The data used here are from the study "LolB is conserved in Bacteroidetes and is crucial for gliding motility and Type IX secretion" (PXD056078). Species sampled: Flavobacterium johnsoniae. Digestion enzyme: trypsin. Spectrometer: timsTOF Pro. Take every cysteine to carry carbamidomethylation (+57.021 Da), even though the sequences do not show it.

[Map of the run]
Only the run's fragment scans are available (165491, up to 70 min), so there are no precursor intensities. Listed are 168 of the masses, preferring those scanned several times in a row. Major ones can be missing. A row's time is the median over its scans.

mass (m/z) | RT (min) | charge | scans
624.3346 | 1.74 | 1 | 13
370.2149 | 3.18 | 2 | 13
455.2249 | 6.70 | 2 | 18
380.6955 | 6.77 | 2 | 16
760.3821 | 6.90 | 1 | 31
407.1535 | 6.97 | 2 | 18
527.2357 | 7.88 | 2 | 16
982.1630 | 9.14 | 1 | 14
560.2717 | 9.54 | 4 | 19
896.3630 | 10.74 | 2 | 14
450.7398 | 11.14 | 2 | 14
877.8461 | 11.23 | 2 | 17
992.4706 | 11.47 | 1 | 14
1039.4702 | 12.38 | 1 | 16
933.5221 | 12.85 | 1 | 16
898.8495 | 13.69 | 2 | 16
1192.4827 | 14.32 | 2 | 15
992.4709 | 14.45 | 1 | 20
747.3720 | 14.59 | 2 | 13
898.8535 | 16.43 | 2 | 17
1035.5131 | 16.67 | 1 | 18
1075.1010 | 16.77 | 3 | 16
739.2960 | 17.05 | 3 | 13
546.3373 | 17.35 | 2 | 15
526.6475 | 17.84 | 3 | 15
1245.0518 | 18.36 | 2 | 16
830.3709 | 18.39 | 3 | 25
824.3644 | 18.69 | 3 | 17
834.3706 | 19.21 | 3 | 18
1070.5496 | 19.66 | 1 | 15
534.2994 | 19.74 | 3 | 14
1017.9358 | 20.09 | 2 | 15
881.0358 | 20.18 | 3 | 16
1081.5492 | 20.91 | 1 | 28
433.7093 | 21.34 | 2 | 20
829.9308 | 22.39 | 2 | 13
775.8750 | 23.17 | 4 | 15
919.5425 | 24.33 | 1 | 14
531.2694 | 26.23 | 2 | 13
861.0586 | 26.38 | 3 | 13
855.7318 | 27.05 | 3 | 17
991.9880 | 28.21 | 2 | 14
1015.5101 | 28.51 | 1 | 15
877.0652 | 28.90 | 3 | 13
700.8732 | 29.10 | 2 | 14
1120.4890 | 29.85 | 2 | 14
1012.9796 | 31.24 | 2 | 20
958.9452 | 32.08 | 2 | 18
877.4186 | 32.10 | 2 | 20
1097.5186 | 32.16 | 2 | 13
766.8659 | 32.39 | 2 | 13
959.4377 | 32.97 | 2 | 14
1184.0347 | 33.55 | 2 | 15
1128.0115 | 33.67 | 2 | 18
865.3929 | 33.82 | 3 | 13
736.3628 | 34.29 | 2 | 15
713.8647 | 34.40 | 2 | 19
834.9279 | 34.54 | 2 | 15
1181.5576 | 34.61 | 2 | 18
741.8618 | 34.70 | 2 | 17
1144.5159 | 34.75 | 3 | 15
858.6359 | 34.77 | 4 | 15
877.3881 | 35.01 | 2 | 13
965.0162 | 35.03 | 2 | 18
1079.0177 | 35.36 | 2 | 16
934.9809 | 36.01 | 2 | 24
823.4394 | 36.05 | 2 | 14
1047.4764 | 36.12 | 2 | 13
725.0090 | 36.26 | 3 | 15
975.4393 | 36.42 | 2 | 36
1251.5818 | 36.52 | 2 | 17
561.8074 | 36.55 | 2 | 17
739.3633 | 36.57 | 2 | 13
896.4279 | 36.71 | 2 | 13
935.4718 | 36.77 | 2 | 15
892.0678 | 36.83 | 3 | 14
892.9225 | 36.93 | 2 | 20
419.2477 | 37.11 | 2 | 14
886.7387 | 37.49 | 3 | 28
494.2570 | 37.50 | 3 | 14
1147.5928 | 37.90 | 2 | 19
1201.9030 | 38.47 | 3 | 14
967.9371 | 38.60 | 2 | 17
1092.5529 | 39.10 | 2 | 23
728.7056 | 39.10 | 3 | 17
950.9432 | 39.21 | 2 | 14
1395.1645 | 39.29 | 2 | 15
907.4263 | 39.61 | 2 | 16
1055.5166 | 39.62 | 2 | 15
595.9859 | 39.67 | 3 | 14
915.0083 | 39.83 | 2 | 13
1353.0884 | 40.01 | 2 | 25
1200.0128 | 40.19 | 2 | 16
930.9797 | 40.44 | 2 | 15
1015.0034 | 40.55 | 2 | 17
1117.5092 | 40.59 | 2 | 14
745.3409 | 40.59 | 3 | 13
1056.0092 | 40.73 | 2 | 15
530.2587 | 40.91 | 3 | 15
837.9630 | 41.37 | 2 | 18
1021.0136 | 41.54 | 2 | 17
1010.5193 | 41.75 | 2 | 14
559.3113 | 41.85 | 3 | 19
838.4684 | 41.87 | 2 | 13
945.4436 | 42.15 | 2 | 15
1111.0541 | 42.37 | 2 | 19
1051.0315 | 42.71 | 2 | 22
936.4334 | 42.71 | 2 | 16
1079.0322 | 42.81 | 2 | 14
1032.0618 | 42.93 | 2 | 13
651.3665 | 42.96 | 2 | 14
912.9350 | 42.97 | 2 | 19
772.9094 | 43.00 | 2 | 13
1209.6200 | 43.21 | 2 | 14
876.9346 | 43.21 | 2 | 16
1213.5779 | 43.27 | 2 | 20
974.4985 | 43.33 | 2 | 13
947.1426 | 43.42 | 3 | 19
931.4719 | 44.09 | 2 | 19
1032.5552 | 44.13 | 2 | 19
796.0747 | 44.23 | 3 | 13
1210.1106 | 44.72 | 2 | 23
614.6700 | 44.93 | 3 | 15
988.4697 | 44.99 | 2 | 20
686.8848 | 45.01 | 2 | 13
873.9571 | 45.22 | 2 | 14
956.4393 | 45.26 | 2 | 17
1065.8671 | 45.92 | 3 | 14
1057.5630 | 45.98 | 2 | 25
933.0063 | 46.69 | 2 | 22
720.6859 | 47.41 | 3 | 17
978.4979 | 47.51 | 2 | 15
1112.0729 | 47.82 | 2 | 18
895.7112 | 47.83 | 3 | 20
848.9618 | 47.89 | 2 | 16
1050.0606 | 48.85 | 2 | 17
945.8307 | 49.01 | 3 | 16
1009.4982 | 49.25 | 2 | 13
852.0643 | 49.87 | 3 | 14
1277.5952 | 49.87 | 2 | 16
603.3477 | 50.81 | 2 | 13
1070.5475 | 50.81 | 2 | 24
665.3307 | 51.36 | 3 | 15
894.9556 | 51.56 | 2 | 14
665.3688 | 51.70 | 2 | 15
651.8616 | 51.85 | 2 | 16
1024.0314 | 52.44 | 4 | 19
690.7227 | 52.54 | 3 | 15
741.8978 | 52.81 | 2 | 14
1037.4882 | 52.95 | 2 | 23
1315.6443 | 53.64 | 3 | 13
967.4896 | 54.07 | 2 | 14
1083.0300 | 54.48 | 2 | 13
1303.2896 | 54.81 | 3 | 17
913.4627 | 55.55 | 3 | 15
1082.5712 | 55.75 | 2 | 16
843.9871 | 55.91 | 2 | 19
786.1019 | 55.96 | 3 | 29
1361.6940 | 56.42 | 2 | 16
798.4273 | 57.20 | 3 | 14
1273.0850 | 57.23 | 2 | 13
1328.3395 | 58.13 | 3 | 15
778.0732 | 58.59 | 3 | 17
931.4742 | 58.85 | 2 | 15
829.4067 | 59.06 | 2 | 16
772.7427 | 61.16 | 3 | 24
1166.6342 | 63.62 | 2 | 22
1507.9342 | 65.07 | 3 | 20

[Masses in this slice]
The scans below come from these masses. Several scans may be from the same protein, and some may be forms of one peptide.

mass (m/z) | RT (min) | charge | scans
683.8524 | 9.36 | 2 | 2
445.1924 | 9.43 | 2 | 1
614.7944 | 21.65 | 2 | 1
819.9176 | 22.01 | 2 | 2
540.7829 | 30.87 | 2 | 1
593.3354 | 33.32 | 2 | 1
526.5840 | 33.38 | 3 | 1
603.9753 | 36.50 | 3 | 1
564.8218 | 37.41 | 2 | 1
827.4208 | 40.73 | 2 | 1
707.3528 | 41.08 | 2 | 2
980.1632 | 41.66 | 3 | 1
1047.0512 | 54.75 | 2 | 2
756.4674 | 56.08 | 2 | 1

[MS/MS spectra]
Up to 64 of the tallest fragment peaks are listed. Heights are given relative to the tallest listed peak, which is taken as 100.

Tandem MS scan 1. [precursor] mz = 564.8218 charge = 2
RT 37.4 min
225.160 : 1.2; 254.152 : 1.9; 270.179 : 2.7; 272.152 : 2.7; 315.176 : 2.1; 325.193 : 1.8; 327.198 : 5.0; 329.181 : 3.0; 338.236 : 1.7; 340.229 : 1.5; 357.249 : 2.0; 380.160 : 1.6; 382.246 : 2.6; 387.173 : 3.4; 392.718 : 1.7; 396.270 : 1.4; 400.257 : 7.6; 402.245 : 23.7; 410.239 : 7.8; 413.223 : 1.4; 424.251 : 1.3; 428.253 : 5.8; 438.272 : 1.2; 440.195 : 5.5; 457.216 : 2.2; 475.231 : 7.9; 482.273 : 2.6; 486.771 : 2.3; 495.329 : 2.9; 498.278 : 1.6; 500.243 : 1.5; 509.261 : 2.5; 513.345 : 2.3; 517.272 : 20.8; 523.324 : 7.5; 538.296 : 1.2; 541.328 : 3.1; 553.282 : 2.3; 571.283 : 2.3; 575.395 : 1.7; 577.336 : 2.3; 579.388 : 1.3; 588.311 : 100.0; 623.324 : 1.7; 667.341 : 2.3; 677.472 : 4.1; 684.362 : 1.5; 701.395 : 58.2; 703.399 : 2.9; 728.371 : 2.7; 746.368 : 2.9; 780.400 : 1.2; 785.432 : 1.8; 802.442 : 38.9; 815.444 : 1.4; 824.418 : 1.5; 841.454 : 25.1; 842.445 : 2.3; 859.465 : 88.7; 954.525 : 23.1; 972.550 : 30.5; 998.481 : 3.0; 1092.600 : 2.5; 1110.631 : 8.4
Candidate peptides:
#1 GVLGTIADNRL	very strong
From: UDP-glucose/GDP-mannose dehydrogenase (Fjoh_0356, A5FN34)
Explained peaks:
270.179: b3
327.198: b4
392.718: y7-H2O++
400.257: a5
402.245: y3
410.239: b5-H2O
428.253: b5
457.216: int. ADNR
486.771: y9++
500.243: y4-NH3
517.272: y4
523.324: b6-H2O
541.328: b6
571.283: y5-NH3
588.311: y5
684.362: y6-NH3
701.395: y6
802.442: y7
824.418: b9-NH3
841.454: b9
842.445: y8-NH3
859.465: y8
954.525: y9-H2O
972.550: y9

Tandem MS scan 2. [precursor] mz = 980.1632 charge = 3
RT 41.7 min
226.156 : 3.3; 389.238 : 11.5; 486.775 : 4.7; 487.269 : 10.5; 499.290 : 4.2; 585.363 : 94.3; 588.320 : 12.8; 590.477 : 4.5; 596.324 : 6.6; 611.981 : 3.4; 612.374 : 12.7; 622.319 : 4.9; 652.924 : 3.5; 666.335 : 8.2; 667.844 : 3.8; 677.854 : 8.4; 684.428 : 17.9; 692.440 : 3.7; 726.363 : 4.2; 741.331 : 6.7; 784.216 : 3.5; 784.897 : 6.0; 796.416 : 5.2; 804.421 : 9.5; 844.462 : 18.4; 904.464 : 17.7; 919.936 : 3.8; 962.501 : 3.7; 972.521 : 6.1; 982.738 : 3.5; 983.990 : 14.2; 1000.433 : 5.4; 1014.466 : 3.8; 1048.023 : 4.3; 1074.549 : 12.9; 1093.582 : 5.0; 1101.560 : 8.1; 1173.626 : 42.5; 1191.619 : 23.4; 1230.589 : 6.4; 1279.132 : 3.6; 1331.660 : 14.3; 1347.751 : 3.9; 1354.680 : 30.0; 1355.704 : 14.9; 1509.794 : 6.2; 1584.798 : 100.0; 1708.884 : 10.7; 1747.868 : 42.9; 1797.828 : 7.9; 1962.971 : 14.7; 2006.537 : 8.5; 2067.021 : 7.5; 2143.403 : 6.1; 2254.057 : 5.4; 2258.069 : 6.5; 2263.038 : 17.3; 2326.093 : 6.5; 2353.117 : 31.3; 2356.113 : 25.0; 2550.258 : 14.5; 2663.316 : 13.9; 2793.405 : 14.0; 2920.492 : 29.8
Candidate peptides:
#1 KGDVVIYESTVYPGVTEEQCVPVLEK	very strong
From: UDP-glucose/GDP-mannose dehydrogenase (Fjoh_0356, A5FN34)
Explained peaks:
389.238: y3
499.290: b5
585.363: y5
596.324: b11++
612.374: b6
666.335: y11++
677.854: b12++
684.428: y6
726.363: b13++
804.421: b15++
844.462: y7
904.464: b8
972.521: y8
983.990: b18++
1048.023: b19++
1074.549: b10-H2O
1101.560: y9
1173.626: b11-H2O
1191.619: b11
1230.589: y10
1331.660: y11
1354.680: b12
1584.798: y14
1708.884: b16
1747.868: y15
2550.258: b23
2663.316: b24
2793.405: y25-NH3

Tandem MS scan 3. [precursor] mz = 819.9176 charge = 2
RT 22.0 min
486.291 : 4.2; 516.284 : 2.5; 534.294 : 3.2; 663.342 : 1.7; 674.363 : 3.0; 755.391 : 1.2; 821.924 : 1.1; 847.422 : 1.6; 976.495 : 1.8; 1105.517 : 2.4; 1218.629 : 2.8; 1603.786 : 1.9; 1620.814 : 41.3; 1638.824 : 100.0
Candidate peptides:
#1 EYKLETTNSSPIEK	strong
From: UDP-glucose/GDP-mannose dehydrogenase (Fjoh_0356, A5FN34)
Explained peaks:
486.291: y4
516.284: b4-H2O
534.294: b4
663.342: b5
755.391: y13++
847.422: b7-H2O
976.495: y9
1105.517: y10
1218.629: y11
1638.824: parent

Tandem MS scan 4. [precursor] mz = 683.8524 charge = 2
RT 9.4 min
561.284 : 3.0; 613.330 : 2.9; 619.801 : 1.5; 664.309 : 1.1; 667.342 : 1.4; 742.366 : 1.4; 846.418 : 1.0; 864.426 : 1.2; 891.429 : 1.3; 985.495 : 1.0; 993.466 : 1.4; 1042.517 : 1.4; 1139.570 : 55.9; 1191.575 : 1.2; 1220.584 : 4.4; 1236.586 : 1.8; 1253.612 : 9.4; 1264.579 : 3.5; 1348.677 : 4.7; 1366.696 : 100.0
Candidate peptides:
#1 INPGDKEHTVEK	very strong
From: UDP-glucose/GDP-mannose dehydrogenase (Fjoh_0356, A5FN34)
Explained peaks:
561.284: y10-H2O++
613.330: y5
664.309: int. PGDKEH
742.366: y6
891.429: b8
985.495: y8
1042.517: y9
1139.570: y10
1220.584: b11
1236.586: y11-NH3
1253.612: y11
1366.696: parent

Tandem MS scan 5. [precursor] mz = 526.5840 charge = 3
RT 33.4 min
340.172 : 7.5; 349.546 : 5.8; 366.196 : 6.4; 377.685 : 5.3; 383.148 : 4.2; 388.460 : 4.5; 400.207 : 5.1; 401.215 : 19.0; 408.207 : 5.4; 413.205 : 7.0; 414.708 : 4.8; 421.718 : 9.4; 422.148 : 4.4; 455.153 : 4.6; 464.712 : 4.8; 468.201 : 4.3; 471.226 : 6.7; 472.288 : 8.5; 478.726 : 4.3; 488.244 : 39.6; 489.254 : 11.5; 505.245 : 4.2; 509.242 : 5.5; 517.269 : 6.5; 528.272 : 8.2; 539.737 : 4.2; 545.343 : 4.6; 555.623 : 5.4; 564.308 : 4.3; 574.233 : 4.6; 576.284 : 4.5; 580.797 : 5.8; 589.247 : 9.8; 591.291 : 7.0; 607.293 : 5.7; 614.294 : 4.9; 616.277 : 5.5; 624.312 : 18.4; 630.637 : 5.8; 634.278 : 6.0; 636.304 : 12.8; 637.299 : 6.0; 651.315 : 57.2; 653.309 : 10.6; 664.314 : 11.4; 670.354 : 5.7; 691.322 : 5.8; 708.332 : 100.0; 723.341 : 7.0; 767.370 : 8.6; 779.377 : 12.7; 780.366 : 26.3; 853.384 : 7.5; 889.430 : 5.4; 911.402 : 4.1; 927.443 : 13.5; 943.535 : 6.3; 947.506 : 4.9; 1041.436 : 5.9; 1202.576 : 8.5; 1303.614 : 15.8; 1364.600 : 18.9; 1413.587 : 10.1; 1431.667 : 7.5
Candidate peptides:
#1 FNKDFFAGYSPER	very strong
From: UDP-glucose/GDP-mannose dehydrogenase (Fjoh_0356, A5FN34)
Explained peaks:
401.215: y3
471.226: y4-NH3
488.244: y4
505.245: b4
634.278: y5-NH3
651.315: y5
691.322: y6-NH3
708.332: y6
779.377: y7
853.384: b7-NH3
927.443: b8

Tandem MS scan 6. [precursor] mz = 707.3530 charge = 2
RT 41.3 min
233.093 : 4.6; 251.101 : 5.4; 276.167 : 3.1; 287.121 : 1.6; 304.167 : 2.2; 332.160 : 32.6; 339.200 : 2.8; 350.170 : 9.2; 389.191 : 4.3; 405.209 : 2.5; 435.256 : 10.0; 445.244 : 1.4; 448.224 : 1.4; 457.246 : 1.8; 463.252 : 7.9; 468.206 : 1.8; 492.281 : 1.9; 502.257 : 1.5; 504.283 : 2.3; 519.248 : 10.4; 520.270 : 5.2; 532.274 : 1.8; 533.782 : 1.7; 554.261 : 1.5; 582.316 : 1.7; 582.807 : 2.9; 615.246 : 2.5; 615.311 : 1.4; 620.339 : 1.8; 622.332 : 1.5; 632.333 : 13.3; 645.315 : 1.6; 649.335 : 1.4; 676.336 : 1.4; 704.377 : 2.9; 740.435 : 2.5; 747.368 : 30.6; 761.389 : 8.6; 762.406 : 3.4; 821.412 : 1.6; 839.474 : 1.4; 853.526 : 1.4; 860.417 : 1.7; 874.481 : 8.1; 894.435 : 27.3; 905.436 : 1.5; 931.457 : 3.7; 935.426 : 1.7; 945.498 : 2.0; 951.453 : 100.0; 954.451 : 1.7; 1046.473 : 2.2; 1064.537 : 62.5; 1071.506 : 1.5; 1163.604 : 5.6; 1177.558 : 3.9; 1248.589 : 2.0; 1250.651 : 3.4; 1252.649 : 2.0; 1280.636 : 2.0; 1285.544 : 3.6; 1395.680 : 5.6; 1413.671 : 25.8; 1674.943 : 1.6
Candidate peptides:
#1 YSVIGFDINETR	very strong
From: UDP-glucose/GDP-mannose dehydrogenase (Fjoh_0356, A5FN34)
Explained peaks:
233.093: b2-H2O
251.101: b2
276.167: y2
332.160: b3-H2O
350.170: b3
405.209: y3
445.244: b4-H2O
463.252: b4
492.281: a5
502.257: b5-H2O
519.248: y4
520.270: b5
582.316: y10++
615.311: y5-NH3
632.333: y5
649.335: b6-H2O
747.368: y6
894.435: y7
951.453: y8
1064.537: y9
1163.604: y10
1250.651: y11

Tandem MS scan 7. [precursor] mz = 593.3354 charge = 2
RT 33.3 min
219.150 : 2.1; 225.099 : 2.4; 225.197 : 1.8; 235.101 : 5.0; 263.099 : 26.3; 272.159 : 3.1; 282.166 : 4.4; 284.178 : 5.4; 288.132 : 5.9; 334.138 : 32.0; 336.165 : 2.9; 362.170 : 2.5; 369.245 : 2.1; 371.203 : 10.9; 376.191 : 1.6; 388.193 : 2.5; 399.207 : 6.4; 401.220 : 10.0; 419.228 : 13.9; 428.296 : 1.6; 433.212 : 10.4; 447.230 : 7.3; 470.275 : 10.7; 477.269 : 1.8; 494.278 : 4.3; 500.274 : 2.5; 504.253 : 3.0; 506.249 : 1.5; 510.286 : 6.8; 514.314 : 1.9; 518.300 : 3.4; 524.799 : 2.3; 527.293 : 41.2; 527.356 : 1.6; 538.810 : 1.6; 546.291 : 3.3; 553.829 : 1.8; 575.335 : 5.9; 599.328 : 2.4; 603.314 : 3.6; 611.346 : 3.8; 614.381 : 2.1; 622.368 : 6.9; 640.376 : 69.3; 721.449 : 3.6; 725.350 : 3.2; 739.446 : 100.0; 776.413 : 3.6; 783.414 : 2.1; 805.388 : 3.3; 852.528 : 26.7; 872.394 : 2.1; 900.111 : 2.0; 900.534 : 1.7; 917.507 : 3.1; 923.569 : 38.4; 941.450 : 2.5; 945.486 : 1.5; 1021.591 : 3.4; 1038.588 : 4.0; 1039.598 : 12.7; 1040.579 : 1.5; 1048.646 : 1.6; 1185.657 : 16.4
Candidate peptides:
#1 FDAIVLGVSHK	very strong
From: UDP-glucose/GDP-mannose dehydrogenase (Fjoh_0356, A5FN34)
Explained peaks:
225.099: int. SH
263.099: b2
334.138: b3
371.203: y3
419.228: a4
447.230: b4
470.275: y4
518.300: a5
527.293: y5
546.291: b5
622.368: y6-H2O
640.376: y6
739.446: y7
852.528: y8
923.569: y9
1038.588: y10
1185.657: parent

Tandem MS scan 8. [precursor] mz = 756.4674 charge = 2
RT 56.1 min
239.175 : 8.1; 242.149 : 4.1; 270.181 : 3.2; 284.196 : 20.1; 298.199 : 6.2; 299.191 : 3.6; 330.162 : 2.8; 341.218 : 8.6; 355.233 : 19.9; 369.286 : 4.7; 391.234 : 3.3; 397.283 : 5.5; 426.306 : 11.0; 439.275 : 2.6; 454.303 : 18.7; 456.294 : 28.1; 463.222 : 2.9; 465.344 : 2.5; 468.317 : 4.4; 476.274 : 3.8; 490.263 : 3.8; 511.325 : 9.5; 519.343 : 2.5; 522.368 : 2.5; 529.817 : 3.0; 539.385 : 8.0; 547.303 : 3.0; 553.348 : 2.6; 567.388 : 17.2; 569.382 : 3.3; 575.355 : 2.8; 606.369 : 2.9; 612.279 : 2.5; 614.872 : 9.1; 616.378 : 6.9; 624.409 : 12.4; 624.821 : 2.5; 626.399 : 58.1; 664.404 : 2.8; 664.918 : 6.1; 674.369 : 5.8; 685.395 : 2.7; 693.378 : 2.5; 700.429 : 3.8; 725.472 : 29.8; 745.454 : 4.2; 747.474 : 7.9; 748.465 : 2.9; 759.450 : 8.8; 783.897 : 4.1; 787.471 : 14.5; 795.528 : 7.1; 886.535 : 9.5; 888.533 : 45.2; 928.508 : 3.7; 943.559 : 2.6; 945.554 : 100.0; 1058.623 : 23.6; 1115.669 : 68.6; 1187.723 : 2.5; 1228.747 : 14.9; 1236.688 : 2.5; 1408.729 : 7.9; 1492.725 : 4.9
Candidate peptides:
#1 IAVIGLGYVGLPLAR	very strong
From: UDP-glucose/GDP-mannose dehydrogenase (Fjoh_0356, A5FN34)
Explained peaks:
270.181: int. VIG
284.196: b3
341.218: int. AVIG
369.286: a4
397.283: b4
426.306: a5
439.275: y4-NH3
454.303: b5
456.294: y4
529.817: y10++
567.388: b6
569.382: y5
606.369: y12-NH3++
614.872: y12++
624.409: b7
626.399: y6
664.404: y13++
725.472: y7
747.474: parent-H2O++
787.471: b8
886.535: b9
888.533: y8
928.508: y9-NH3
943.559: b10
945.554: y9
1058.623: y10
1115.669: y11
1228.747: y12

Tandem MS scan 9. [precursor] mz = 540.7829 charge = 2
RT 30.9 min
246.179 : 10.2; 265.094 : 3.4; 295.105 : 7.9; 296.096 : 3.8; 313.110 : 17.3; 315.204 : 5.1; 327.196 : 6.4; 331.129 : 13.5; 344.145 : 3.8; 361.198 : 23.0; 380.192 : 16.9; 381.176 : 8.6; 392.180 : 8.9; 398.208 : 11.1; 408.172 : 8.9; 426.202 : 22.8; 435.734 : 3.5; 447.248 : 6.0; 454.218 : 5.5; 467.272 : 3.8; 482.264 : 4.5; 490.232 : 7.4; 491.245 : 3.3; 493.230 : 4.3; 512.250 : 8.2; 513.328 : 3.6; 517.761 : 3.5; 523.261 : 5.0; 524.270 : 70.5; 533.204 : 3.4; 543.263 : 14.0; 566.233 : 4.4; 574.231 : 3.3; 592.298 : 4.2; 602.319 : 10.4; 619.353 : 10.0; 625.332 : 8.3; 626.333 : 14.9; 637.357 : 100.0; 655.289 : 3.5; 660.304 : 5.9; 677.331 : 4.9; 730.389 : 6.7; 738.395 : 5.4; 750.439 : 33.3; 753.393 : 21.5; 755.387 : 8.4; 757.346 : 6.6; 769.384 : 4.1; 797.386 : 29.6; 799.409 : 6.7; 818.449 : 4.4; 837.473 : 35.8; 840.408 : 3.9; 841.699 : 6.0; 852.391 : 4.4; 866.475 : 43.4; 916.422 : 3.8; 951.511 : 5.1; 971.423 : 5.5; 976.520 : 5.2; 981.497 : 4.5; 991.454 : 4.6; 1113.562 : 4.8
Candidate peptides:
#1 ENSLLYDVK	very strong
From: UDP-glucose/GDP-mannose dehydrogenase (Fjoh_0356, A5FN34)
Explained peaks:
246.179: y2
313.110: b3-H2O
331.129: b3
392.180: int. LYD
426.202: b4-H2O
524.270: y4
619.353: y5-H2O
637.357: y5
750.439: y6
837.473: y7
951.511: y8
Another precursor seems to contribute: NVLQLSYSR (2+, m/z 540.30): y4 512.250, y5 625.332, y6 753.393, y7 866.475

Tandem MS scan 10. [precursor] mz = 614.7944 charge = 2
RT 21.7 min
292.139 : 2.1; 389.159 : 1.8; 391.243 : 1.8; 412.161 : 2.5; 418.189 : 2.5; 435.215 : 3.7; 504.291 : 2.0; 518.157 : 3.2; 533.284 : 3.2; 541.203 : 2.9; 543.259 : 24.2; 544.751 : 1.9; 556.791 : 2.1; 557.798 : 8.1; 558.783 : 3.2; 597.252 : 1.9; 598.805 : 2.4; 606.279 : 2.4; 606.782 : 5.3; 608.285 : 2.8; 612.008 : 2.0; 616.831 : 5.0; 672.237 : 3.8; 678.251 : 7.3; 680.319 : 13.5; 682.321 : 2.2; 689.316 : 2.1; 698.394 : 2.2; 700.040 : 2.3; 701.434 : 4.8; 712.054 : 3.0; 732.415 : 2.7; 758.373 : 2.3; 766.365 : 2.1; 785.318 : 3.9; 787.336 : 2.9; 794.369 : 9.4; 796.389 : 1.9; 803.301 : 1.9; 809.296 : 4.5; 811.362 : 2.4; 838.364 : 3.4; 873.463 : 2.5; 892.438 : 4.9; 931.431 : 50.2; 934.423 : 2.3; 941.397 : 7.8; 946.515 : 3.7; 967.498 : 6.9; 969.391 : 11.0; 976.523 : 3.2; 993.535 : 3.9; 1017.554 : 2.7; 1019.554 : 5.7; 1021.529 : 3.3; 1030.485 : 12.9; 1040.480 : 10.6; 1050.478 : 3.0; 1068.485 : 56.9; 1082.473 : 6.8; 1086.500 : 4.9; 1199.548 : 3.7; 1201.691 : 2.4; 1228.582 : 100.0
Candidate peptides: no confident match

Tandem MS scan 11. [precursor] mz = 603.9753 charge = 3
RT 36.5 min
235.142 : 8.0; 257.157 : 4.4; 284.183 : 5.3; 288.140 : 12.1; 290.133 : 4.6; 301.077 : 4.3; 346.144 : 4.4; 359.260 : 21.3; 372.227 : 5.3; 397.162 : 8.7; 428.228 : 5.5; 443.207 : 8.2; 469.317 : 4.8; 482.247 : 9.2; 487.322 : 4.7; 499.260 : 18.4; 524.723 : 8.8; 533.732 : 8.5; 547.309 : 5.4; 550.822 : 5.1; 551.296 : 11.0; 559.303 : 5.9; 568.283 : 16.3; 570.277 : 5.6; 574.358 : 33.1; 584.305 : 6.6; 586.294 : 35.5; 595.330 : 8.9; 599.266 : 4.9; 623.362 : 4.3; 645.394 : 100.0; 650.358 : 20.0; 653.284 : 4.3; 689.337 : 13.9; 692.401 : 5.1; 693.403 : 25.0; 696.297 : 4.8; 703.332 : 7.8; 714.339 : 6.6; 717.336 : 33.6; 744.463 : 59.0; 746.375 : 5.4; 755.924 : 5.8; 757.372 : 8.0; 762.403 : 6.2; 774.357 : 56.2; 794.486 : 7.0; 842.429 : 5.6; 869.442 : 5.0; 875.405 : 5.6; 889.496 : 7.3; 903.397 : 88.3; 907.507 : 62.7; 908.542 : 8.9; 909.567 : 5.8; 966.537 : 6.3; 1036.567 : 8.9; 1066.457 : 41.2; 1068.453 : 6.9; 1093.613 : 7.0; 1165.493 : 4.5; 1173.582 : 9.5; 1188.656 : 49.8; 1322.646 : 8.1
Candidate peptides:
#1 RLNDSMGEYVASQIVK	very strong
From: UDP-glucose/GDP-mannose dehydrogenase (Fjoh_0356, A5FN34)
Explained peaks:
359.260: y3
487.322: y4
499.260: b4
524.723: b9-H2O++
533.732: b9++
568.283: b5-H2O
574.358: y5
586.294: b5
645.394: y6
689.337: a6
717.336: b6
744.463: y7
774.357: b7
875.405: a8
903.397: b8
907.507: y8
1036.567: y9
1066.457: b9

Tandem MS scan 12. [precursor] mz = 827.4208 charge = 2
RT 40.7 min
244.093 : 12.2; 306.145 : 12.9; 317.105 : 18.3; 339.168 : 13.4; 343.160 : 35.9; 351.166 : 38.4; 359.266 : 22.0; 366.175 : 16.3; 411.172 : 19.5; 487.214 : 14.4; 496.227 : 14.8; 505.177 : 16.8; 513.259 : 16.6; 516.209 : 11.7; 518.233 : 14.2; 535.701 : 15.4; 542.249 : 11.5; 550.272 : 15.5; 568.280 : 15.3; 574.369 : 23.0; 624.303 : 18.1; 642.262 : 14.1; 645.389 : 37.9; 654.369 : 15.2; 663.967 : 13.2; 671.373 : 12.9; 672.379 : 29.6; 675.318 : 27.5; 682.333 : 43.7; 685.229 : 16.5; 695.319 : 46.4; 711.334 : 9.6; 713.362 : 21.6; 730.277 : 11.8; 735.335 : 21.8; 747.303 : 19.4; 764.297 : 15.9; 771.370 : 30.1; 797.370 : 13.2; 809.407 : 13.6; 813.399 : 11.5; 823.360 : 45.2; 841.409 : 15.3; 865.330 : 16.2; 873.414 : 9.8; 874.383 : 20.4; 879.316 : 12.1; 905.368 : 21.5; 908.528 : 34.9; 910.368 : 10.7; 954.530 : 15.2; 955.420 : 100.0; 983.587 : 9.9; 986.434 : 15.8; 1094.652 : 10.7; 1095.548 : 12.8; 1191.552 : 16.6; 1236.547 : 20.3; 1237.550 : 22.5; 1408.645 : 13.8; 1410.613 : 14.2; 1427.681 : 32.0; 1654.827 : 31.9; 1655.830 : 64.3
Relative to scan 11, this peptide measures about 156.08 Da lighter. The peaks in common include that scan's y3 and y6. Moved by the same mass: scan 11's b8 to 747.303 (b7 here), b9 to 910.368 (b8 here).
Candidate peptides:
#1 LNDSMGEYVASQIVK	strong
From: UDP-glucose/GDP-mannose dehydrogenase (Fjoh_0356, A5FN34)
Explained peaks:
343.160: b3
359.266: y3
645.389: y6
730.277: b7-NH3
747.303: b7
910.368: b8
1408.645: b13

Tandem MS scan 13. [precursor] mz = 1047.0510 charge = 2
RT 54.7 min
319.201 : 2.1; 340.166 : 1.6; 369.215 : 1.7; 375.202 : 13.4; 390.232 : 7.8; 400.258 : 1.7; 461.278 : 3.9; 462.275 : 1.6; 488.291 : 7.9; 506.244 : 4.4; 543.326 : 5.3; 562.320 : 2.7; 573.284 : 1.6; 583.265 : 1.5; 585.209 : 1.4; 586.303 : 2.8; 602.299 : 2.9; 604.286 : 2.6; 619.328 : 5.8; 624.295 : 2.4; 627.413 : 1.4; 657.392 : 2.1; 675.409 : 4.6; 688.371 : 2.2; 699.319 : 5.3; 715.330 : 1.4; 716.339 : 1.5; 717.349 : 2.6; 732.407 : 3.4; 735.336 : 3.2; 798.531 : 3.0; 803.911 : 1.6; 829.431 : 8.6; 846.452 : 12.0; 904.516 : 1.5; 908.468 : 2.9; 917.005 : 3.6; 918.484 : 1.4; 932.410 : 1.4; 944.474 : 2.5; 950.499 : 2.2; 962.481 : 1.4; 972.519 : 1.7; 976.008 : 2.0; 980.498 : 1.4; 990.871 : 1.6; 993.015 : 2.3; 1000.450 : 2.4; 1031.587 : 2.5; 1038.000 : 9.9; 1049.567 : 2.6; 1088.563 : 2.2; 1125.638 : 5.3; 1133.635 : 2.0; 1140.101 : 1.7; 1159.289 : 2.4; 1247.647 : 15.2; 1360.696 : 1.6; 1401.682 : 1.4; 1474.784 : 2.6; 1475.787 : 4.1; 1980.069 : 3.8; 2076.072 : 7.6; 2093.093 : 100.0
Candidate peptides:
#1 IFNLMNIDTQEVLTAAATK	very strong
From: UDP-glucose/GDP-mannose dehydrogenase (Fjoh_0356, A5FN34)
Explained peaks:
319.201: y3
375.202: b3
390.232: y4
461.278: y5
488.291: b4
506.244: int. FNLM
562.320: y6
602.299: b5-NH3
619.328: b5
657.392: y7-H2O
675.409: y7
716.339: b6-NH3
829.431: b7-NH3
846.452: b7
908.468: y17-NH3++
1031.587: y10
1247.647: y12
1401.682: b12-NH3
1474.784: y14
1475.787: y14 M+1
2093.093: parent

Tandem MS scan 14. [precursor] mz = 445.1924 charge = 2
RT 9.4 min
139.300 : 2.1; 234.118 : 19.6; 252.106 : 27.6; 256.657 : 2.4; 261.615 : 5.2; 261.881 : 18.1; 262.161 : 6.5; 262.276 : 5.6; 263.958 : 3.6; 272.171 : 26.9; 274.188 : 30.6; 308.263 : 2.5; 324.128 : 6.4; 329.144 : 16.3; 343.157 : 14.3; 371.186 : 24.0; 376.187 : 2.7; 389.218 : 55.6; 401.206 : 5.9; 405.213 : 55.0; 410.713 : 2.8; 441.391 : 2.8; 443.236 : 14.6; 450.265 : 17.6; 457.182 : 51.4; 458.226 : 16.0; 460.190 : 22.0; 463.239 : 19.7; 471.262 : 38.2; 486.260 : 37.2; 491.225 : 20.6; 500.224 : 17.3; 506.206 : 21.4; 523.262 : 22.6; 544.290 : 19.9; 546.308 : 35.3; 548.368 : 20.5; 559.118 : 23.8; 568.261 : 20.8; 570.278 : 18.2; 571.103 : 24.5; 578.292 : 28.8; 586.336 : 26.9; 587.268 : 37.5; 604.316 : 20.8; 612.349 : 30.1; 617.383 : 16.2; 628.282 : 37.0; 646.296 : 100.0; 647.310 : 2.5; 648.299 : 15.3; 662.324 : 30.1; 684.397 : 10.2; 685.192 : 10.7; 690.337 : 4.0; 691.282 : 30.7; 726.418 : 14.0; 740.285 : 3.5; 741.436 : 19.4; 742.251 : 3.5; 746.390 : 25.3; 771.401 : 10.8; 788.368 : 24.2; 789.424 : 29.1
Candidate peptides:
#1 ENCPDVR	strong
From: UDP-glucose/GDP-mannose dehydrogenase (Fjoh_0356, A5FN34)
Explained peaks:
274.188: y2
389.218: y3
486.260: y4
628.282: y5-H2O
646.296: y5

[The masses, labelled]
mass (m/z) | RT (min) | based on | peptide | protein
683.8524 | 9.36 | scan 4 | INPGDKEHTVEK | UDP-glucose/GDP-mannose dehydrogenase (A5FN34)
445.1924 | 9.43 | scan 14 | ENCPDVR | UDP-glucose/GDP-mannose dehydrogenase (A5FN34)
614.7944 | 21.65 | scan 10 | unknown | -
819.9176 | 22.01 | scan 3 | EYKLETTNSSPIEK | UDP-glucose/GDP-mannose dehydrogenase (A5FN34)
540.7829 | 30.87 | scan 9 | ENSLLYDVK | UDP-glucose/GDP-mannose dehydrogenase (A5FN34)
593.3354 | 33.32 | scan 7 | FDAIVLGVSHK | UDP-glucose/GDP-mannose dehydrogenase (A5FN34)
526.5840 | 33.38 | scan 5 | FNKDFFAGYSPER | UDP-glucose/GDP-mannose dehydrogenase (A5FN34)
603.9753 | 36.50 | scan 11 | RLNDSMGEYVASQIVK | UDP-glucose/GDP-mannose dehydrogenase (A5FN34)
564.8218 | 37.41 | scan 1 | GVLGTIADNRL | UDP-glucose/GDP-mannose dehydrogenase (A5FN34)
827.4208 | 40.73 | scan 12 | LNDSMGEYVASQIVK | UDP-glucose/GDP-mannose dehydrogenase (A5FN34)
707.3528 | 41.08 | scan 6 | YSVIGFDINETR | UDP-glucose/GDP-mannose dehydrogenase (A5FN34)
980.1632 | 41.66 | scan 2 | KGDVVIYESTVYPGVTEEQCVPVLEK | UDP-glucose/GDP-mannose dehydrogenase (A5FN34)
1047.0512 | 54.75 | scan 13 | IFNLMNIDTQEVLTAAATK | UDP-glucose/GDP-mannose dehydrogenase (A5FN34)
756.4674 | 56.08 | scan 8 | IAVIGLGYVGLPLAR | UDP-glucose/GDP-mannose dehydrogenase (A5FN34)

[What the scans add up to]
- Scans 1, 2, 3, 4, 5, 6, 7, 8, 9, 11, 12, 13 and 14: 13 peptides of UDP-glucose/GDP-mannose dehydrogenase (Fjoh_0356, A5FN34). These scans cover residues 9-23, 29-40, 120-145, 151-175, 236-254, 296-311, 334-340, 373-397 and 410-429 of its 429 residues.